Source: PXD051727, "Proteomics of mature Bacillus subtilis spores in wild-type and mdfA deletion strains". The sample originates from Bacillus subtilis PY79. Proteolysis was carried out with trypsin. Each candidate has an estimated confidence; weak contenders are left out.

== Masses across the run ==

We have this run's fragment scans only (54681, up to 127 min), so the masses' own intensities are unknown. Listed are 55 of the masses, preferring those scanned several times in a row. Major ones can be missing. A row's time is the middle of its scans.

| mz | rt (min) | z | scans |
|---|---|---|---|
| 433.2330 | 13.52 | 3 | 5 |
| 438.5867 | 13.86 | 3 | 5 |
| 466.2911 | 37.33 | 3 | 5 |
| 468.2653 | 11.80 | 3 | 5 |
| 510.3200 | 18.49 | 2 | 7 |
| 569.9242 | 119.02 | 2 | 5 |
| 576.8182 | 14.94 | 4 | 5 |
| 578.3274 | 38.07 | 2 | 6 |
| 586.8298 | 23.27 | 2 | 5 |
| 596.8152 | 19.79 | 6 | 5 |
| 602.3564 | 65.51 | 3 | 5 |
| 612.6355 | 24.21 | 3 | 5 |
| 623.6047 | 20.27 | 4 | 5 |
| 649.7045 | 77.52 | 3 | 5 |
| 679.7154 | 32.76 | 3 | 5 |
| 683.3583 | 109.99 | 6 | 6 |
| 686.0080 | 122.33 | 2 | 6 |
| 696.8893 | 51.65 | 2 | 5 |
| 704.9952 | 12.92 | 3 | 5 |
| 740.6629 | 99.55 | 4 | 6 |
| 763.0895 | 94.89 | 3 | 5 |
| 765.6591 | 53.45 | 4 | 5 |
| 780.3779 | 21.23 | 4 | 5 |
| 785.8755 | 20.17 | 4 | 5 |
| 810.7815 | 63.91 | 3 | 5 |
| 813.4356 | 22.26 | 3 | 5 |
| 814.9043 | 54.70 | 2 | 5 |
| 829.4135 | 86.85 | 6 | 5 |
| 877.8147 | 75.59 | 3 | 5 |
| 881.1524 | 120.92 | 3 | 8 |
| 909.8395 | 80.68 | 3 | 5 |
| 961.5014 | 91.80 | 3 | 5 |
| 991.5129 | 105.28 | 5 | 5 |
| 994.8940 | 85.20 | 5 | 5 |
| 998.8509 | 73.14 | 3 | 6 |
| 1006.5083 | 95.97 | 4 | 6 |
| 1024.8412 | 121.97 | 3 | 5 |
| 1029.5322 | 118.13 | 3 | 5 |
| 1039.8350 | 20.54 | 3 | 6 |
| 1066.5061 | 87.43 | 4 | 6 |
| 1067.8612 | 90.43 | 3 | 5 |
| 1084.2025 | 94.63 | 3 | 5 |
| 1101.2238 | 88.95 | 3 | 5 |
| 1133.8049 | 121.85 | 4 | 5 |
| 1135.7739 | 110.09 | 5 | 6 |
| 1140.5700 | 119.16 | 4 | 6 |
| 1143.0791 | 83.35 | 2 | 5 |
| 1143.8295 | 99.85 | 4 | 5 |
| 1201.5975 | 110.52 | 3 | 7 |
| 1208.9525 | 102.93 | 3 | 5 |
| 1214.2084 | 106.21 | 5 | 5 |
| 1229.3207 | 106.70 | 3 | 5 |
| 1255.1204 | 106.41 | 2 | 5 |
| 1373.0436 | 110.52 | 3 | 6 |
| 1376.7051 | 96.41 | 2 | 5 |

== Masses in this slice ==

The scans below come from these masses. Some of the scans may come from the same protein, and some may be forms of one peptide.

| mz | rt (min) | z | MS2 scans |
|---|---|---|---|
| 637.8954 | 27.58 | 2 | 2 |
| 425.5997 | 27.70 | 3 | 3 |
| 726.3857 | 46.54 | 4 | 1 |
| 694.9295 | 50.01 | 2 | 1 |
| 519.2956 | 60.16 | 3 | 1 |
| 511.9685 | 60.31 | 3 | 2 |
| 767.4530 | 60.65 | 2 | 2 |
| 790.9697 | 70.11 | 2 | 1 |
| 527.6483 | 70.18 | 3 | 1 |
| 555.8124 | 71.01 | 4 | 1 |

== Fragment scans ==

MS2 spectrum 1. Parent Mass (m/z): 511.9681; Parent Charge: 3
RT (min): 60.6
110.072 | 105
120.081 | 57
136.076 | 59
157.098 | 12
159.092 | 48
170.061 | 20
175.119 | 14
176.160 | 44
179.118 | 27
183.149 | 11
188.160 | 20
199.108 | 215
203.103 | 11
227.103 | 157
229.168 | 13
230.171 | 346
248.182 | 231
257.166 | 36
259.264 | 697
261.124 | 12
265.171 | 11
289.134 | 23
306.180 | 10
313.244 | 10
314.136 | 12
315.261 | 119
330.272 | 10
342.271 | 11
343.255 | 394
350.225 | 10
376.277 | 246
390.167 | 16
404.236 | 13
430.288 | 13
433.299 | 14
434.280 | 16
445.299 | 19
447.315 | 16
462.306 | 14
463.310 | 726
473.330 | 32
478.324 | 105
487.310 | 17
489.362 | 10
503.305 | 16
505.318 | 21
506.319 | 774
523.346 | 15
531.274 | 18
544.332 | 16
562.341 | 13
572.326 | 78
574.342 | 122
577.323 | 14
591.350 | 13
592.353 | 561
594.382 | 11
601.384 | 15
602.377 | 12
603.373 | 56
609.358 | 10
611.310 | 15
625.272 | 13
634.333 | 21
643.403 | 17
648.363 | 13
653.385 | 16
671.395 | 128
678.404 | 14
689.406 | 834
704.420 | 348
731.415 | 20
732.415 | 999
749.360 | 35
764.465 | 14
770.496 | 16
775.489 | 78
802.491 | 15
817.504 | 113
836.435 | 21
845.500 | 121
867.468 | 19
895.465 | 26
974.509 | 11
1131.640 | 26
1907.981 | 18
Assignments:
376.277 → y1
463.310 → y2
592.353 → y3
689.406 → y4
802.491 → y5
343.255 → b1
506.319 → b2
603.373 → b3
732.415 → b4
845.500 → b5
445.299 → y2-H2O
574.342 → y3-H2O
671.395 → y4-H2O
315.261 → a1
478.324 → a2
704.420 → a4
817.504 → a5
199.108 → internal-PE-CO
227.103 → internal-PE
261.124 → internal-YP
314.136 → internal-PES
390.167 → internal-YPE
136.076 → imm(Y)
230.171 → intact tag
Suggested sequence: [TMT6plex]-LYPELPESK[TMT6plex]
Est. probability: 99%

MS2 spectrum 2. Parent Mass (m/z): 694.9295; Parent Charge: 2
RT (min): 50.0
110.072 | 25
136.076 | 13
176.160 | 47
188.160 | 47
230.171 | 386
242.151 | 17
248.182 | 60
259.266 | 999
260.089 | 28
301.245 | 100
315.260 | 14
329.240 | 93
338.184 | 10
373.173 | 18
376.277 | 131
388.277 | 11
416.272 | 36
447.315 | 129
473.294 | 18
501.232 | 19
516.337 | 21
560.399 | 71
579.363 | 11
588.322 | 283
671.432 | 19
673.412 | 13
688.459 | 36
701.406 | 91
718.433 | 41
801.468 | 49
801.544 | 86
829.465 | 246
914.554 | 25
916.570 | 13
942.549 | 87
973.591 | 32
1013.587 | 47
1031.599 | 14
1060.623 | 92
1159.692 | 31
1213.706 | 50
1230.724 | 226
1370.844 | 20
Assignments:
376.277 → y1
447.315 → y2
560.399 → y3
688.459 → y4
801.544 → y5
916.570 → y6
973.591 → y7
1060.623 → y8
329.240 → b1
416.272 → b2
473.294 → b3
588.322 → b4
701.406 → b5
829.465 → b6
942.549 → b7
1013.587 → b8
671.432 → y4-NH3
301.245 → a1
388.277 → a2
673.412 → a5
801.468 → a6
914.554 → a7
242.151 → internal-LQ
260.089 → internal-SGD
373.173 → internal-SGDL
230.171 → intact tag
Suggested sequence: [TMT6plex]-VSGDLQIAK[TMT6plex]
Est. probability: 99%

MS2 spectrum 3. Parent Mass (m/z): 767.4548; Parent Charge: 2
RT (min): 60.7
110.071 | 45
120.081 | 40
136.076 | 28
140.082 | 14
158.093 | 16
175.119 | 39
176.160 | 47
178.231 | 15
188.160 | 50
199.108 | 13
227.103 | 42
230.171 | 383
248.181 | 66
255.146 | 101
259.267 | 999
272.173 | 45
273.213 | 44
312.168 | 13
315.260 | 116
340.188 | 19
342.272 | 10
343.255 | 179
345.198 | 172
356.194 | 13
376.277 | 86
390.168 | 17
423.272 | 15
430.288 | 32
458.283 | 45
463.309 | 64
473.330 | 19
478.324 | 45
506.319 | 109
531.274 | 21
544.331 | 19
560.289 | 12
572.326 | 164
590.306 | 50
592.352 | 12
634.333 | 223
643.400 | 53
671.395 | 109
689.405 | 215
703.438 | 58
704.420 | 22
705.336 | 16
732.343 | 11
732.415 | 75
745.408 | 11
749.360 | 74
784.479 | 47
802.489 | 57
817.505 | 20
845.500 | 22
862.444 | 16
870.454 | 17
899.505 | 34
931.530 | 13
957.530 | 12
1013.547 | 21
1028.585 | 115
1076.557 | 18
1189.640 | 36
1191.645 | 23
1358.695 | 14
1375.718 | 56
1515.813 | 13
Same neutral mass as scan 1, at another charge and at about the same time. The peaks in common include scan 1's b2, b4, b5, y1, y2, y3, y4 and y5.
Assignments:
376.277 → y1
463.309 → y2
592.352 → y3
689.405 → y4
802.489 → y5
931.530 → y6
1028.585 → y7
1191.645 → y8
343.255 → b1
506.319 → b2
732.415 → b4
845.500 → b5
671.395 → y4-H2O
784.479 → y5-H2O
315.260 → a1
478.324 → a2
704.420 → a4
817.505 → a5
340.188 → internal-PEL
390.168 → internal-YPE
136.076 → imm(Y)
230.171 → intact tag
Suggested sequence: [TMT6plex]-LYPELPESK[TMT6plex]
Est. probability: 90%

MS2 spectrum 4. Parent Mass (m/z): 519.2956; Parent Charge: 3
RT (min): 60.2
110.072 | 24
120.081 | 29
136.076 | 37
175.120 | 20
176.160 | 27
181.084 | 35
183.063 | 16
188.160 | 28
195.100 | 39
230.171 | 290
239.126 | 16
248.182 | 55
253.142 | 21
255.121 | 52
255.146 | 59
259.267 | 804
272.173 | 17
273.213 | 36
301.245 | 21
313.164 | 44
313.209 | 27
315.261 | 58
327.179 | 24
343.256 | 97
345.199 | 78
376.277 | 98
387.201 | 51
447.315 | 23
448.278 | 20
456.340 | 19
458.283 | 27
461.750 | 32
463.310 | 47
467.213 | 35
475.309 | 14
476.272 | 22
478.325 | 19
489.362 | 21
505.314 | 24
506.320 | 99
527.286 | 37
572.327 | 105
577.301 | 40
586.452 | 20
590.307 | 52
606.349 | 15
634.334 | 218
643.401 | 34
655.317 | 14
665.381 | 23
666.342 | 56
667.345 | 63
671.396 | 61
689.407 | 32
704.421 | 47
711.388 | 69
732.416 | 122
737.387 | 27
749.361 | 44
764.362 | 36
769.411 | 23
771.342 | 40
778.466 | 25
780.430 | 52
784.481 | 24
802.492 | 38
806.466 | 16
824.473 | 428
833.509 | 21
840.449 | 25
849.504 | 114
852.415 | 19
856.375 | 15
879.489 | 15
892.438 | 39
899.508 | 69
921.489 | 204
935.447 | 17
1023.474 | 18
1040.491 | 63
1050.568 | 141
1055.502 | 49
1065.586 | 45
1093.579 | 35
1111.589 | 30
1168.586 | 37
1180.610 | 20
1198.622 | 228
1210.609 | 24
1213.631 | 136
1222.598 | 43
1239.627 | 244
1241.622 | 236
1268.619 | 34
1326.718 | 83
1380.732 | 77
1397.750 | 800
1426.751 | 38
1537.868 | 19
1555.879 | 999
Assignments:
376.277 → y1
463.310 → y2
689.407 → y4
802.492 → y5
1050.568 → y7
1213.631 → y8
343.256 → b1
506.320 → b2
1093.579 → b7
1180.610 → b8
671.396 → y4-H2O
784.481 → y5-H2O
315.261 → a1
478.325 → a2
1065.586 → a7
1555.879 → prec
136.076 → imm(Y)
230.171 → intact tag
Suggested sequence: [TMT6plex]-LYPELPESK[TMT6plex] plus a sodium ion in place of a proton (+21.982 Da), site not determined
Est. probability: 40%

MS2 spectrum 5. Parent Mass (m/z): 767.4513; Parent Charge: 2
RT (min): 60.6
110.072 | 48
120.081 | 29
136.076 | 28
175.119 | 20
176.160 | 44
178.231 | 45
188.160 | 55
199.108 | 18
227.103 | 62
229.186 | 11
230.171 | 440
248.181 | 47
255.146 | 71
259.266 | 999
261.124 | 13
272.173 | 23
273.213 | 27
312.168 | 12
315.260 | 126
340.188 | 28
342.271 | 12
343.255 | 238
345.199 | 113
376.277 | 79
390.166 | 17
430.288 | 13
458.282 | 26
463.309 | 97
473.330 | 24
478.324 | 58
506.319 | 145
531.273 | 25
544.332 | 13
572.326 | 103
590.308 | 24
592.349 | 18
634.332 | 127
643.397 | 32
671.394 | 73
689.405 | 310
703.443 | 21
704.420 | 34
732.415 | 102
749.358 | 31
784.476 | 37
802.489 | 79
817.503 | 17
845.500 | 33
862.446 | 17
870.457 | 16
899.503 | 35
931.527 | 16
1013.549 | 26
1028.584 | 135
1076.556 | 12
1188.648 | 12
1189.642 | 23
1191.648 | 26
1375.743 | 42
The same neutral mass as scan 1, at another charge and at about the same time. Shared peaks include that scan's b2, b4, b5, y1, y2, y3, y4 and y5.
Assignments:
376.277 → y1
463.309 → y2
592.349 → y3
689.405 → y4
802.489 → y5
931.527 → y6
1028.584 → y7
1191.648 → y8
343.255 → b1
506.319 → b2
732.415 → b4
845.500 → b5
671.394 → y4-H2O
784.476 → y5-H2O
315.260 → a1
478.324 → a2
704.420 → a4
817.503 → a5
340.188 → internal-PEL
390.166 → internal-YPE
136.076 → imm(Y)
230.171 → intact tag
Suggested sequence: [TMT6plex]-LYPELPESK[TMT6plex]
Est. probability: 99%

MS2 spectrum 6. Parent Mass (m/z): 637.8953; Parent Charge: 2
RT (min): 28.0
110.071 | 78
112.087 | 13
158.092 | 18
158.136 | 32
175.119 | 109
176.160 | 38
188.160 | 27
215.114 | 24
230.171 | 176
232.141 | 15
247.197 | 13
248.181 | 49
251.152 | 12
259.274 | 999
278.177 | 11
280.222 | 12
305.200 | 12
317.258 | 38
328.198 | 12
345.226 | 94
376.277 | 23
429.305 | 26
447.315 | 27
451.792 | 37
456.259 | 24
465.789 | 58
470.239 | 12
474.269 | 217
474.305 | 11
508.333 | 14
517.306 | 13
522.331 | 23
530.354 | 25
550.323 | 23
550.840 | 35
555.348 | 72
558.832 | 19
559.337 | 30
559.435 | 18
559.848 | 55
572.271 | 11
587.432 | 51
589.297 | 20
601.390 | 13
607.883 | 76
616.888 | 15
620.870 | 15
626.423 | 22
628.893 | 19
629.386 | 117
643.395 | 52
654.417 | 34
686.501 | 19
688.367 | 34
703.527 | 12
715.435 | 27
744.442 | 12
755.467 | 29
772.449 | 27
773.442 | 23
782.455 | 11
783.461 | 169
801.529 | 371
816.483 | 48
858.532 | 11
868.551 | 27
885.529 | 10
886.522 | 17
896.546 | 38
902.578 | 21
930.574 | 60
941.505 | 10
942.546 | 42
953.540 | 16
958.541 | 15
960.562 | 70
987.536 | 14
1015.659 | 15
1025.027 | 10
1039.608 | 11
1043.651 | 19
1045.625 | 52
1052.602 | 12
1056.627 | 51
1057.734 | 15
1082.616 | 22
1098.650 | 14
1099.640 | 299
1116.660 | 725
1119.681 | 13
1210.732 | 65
Assignments:
175.119 → y1
232.141 → y2
345.226 → y3
474.269 → y4
589.297 → y5
688.367 → y6
587.432 → b1
686.501 → b2
801.529 → b3
930.574 → b4
465.789 → b4++
1043.651 → b5
522.331 → b5++
550.840 → b6++
158.092 → y1-NH3
215.114 → y2-NH3
328.198 → y3-NH3
456.259 → y4-H2O
572.271 → y5-NH3
559.435 → a1
902.578 → a4
1015.659 → a5
628.893 → prec-H2O++
629.386 → prec-NH3++
112.087 → imm(R-NH3)
230.171 → intact tag
Suggested sequence: [TMT6plex]-K[TMT6plex]VDELGR
Est. probability: 99%

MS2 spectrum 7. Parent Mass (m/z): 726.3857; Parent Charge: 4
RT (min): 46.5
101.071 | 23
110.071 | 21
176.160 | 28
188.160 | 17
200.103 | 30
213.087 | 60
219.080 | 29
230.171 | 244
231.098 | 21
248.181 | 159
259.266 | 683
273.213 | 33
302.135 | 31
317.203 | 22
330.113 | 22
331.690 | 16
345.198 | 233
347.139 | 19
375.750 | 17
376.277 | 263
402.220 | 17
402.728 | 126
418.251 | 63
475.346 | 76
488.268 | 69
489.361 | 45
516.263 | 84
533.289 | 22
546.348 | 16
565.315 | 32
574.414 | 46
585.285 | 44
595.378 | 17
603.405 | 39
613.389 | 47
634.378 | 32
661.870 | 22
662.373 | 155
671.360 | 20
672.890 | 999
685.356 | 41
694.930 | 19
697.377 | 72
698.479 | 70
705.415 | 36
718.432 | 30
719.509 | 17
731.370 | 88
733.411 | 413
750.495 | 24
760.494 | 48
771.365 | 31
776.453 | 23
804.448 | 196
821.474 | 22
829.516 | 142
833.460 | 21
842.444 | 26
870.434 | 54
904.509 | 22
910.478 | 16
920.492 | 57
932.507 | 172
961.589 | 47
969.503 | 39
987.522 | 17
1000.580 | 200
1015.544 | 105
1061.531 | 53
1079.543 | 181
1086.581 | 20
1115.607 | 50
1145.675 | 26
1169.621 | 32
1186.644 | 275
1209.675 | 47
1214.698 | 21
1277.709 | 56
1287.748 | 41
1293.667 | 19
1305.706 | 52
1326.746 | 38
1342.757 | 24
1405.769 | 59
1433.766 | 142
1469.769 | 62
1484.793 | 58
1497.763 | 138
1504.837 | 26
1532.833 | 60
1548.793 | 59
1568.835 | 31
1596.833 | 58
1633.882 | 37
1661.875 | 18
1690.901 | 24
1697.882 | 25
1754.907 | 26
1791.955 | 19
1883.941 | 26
Assignments:
376.277 → y1
489.361 → y2
603.405 → y3
718.432 → y4
833.460 → y5
920.492 → y6
750.495 → b2
375.750 → b2++
961.589 → b4
1209.675 → b6
685.356 → b7++
1497.763 → b8
1596.833 → b9
1697.882 → b10
1754.907 → b11
1883.941 → b12
1145.675 → b6-CH4SO
1305.706 → b7-CH4SO
1433.766 → b8-CH4SO
1532.833 → b9-CH4SO
1633.882 → b10-CH4SO
1690.901 → b11-CH4SO
1469.769 → a8
1568.835 → a9
101.071 → imm(Q)
230.171 → intact tag
Suggested sequence: [TMT6plex]-YK[TMT6plex]PNM[Oxidation]TC[Carbamidomethyl]QVTGEVSDDNLK[TMT6plex]
Est. probability: 90%

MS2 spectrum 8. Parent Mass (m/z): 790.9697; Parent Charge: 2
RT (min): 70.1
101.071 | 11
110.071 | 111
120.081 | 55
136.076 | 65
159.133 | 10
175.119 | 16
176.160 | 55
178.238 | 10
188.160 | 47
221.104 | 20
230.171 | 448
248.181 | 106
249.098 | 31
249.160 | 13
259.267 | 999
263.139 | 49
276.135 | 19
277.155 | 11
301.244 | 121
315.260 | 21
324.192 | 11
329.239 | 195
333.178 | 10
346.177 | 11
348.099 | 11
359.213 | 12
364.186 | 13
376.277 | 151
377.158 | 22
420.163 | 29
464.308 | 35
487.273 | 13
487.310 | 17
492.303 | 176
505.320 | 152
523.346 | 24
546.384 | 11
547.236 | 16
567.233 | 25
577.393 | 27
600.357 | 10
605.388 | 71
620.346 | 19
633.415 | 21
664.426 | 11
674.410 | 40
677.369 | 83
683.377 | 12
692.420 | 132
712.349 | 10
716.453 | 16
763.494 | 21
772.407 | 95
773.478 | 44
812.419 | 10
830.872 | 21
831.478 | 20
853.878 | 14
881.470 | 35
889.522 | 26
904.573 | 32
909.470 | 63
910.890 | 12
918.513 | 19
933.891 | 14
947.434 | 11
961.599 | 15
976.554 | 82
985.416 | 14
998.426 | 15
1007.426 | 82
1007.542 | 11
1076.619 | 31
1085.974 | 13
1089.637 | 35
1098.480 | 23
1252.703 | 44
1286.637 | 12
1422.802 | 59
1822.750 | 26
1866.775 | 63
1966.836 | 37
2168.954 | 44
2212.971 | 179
Assignments:
376.277 → y1
505.320 → y2
620.346 → y3
677.369 → y4
889.522 → y6
976.554 → y7
1089.637 → y8
1252.703 → y9
329.239 → b1
492.303 → b2
605.388 → b3
692.420 → b4
904.573 → b6
961.599 → b7
1076.619 → b8
487.310 → y2-H2O
674.410 → b4-H2O
773.478 → b5-H2O
301.244 → a1
464.308 → a2
577.393 → a3
664.426 → a4
346.177 → internal-YIS-H2O
364.186 → internal-YIS
136.076 → imm(Y)
230.171 → intact tag
Suggested sequence: [TMT6plex]-VYISVLGDEK[TMT6plex]
Est. probability: 99%

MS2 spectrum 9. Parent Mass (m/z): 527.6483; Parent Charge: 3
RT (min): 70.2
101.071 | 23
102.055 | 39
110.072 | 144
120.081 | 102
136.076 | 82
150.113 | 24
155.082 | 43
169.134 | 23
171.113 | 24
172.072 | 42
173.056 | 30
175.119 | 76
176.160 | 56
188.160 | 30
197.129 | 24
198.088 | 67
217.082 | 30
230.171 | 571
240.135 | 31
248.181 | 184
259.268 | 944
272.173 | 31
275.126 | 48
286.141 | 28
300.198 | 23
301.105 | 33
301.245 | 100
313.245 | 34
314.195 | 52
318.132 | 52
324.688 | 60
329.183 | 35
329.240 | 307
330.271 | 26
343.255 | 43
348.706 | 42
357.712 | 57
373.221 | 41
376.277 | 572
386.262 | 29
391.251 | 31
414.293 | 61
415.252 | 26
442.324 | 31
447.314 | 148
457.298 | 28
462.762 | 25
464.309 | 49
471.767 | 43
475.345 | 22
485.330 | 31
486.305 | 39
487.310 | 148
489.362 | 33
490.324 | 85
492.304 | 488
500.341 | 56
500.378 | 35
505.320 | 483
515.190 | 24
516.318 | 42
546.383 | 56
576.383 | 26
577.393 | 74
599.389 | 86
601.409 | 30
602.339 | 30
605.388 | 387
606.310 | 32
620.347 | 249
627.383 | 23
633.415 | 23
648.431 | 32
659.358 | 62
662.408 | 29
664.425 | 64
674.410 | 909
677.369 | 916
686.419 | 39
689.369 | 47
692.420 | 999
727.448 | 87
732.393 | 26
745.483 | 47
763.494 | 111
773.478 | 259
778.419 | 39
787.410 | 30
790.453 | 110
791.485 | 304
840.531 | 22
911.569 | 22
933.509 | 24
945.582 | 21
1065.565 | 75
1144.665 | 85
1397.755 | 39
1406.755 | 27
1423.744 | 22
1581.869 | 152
The same neutral mass as scan 8, at another charge and at about the same time. The peaks in common include that scan's b1, b2, b3, b4, y1, y2, y3 and y4.
Assignments:
376.277 → y1
505.320 → y2
620.347 → y3
677.369 → y4
790.453 → y5
329.240 → b1
492.304 → b2
605.388 → b3
692.420 → b4
791.485 → b5
487.310 → y2-H2O
602.339 → y3-H2O
659.358 → y4-H2O
674.410 → b4-H2O
773.478 → b5-H2O
301.245 → a1
464.309 → a2
577.393 → a3
664.425 → a4
763.494 → a5
171.113 → internal-LG
173.056 → internal-GD
286.141 → internal-LGD
102.055 → imm(E)
136.076 → imm(Y)
230.171 → intact tag
Suggested sequence: [TMT6plex]-VYISVLGDEK[TMT6plex]
Est. probability: 99%

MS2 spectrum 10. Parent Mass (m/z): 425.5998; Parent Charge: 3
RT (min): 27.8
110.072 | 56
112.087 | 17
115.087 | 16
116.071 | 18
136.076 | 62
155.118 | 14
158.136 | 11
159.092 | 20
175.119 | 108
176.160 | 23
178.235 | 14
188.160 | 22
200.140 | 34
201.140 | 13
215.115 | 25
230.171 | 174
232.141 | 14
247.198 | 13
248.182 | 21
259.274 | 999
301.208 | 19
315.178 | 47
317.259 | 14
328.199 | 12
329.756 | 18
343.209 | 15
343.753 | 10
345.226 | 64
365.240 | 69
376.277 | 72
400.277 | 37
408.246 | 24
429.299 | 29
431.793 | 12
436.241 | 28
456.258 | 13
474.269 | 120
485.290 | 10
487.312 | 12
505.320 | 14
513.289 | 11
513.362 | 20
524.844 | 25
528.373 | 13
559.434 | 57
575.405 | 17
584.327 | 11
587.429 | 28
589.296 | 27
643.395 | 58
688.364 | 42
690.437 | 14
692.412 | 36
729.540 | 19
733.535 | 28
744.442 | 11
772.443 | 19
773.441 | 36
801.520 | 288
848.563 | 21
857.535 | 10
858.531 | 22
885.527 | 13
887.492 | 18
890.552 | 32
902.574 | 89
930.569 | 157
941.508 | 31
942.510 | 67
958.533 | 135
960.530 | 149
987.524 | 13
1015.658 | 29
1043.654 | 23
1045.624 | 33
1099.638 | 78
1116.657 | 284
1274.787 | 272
The same neutral mass as scan 6, at another charge and at about the same time. Shared peaks include that scan's b4, b5, y1, y2, y3, y4, y5 and y6.
Assignments:
175.119 → y1
232.141 → y2
345.226 → y3
474.269 → y4
589.296 → y5
688.364 → y6
587.429 → b1
343.753 → b2++
801.520 → b3
930.569 → b4
1043.654 → b5
215.115 → y2-NH3
328.199 → y3-NH3
456.258 → y4-H2O
559.434 → a1
902.574 → a4
1015.658 → a5
1274.787 → prec
112.087 → imm(R-NH3)
230.171 → intact tag
Suggested sequence: [TMT6plex]-K[TMT6plex]VDELGR
Est. probability: 99%

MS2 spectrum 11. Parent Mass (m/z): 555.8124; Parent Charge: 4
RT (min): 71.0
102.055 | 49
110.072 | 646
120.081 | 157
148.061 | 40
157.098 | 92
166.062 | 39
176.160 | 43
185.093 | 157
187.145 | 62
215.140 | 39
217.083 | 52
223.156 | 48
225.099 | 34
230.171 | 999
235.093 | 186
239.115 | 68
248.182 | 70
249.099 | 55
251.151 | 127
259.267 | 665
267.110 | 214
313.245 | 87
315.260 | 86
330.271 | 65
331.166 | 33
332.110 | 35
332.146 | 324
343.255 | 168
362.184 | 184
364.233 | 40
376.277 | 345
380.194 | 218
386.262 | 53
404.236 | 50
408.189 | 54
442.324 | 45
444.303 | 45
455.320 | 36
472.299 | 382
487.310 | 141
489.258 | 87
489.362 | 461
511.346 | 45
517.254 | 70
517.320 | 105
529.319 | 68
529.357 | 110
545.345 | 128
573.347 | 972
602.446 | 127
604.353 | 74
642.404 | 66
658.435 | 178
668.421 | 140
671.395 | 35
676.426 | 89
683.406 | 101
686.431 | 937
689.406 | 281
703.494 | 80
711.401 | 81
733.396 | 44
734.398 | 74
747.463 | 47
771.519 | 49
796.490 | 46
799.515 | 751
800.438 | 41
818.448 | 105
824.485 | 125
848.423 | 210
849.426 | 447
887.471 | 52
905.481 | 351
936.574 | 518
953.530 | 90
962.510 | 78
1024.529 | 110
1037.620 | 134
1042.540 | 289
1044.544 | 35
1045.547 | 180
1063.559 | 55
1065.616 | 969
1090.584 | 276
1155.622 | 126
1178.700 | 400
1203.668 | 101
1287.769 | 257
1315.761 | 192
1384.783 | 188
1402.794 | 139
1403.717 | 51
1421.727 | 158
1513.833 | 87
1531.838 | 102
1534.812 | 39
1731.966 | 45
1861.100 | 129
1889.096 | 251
Assignments:
148.061 → y1
235.093 → y2
332.146 → y3
689.406 → y4
818.448 → y5
905.481 → y6
1042.540 → y7
1155.622 → y8
1421.727 → y10
1534.812 → y11
343.255 → b1
472.299 → b2
573.347 → b3
686.431 → b4
799.515 → b5
936.574 → b6
1065.616 → b7
1178.700 → b8
1315.761 → b9
1402.794 → b10
1531.838 → b11
1889.096 → b12
217.083 → y2-H2O
671.395 → y4-H2O
800.438 → y5-H2O
887.471 → y6-H2O
1024.529 → y7-H2O
1403.717 → y10-H2O
668.421 → b4-H2O
1384.783 → b10-H2O
1513.833 → b11-H2O
315.260 → a1
444.303 → a2
658.435 → a4
771.519 → a5
1037.620 → a7
1287.769 → a9
1861.100 → a12
157.098 → internal-PS-CO
185.093 → internal-PS
187.145 → internal-TL-CO
215.140 → internal-TL
223.156 → internal-IH-CO
225.099 → internal-HS
239.115 → internal-HE-CO
249.099 → internal-HE-H2O
251.151 → internal-IH
267.110 → internal-HE
362.184 → internal-IHE-H2O
364.233 → internal-LIH
380.194 → internal-IHE
455.320 → internal-K[TMT6plex]P
487.310 → internal-EK[TMT6plex]
517.254 → internal-HELH
711.401 → internal-HSEK[TMT6plex]
102.055 → imm(E)
110.072 → imm(H)
230.171 → intact tag
Suggested sequence: [TMT6plex]-IETLIHELHSEK[TMT6plex]PSE
Est. probability: 99%
Looks chimeric with: [TMT6plex]-SSISEDLTIIK[TMT6plex] [z=3] - y1 376.277, b2 404.236, y2 489.362, b3 517.320, y3 602.446, b4 604.353, y4 703.494, b5 733.396, b6 848.423

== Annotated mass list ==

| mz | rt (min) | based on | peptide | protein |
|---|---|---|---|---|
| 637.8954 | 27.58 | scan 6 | [TMT6plex]-K[TMT6plex]VDELGR | abrB (or a close relative) |
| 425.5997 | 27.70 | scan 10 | [TMT6plex]-K[TMT6plex]VDELGR | abrB (or a close relative) |
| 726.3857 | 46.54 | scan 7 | [TMT6plex]-YK[TMT6plex]PNM[Oxidation]TC[Carbamidomethyl]QVTGEVSDDNLK[TMT6plex] | abrB |
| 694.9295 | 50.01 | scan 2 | [TMT6plex]-VSGDLQIAK[TMT6plex] | rbfA |
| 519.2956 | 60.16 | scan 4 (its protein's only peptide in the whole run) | [TMT6plex]-LYPELPESK[TMT6plex] plus a sodium ion in place of a proton (+21.982 Da), site not determined (only a guess) | chdC, if the peptide is right (rests on one peptide) |
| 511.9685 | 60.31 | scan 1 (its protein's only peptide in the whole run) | [TMT6plex]-LYPELPESK[TMT6plex] | chdC (rests on one peptide) |
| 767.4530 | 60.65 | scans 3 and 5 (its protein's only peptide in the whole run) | [TMT6plex]-LYPELPESK[TMT6plex] | chdC (rests on one peptide) |
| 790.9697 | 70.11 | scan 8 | [TMT6plex]-VYISVLGDEK[TMT6plex] | rbfA |
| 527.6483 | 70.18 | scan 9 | [TMT6plex]-VYISVLGDEK[TMT6plex] | rbfA |
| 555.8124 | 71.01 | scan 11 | [TMT6plex]-IETLIHELHSEK[TMT6plex]PSE | rbfA |

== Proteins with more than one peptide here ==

- Scans 2, 8, 9 and 11: 3 peptides of Ribosome-binding factor A (rbfA, P32731). These scans cover residues 39-57 and 103-117 of its 117 residues.
- Scans 6, 7 and 10: 2 peptides of Transition state regulatory protein AbrB (abrB, P08874). These scans cover residues 11-17 and 50-68 of its 96 residues. 1 of the peptides could also come from a close relative.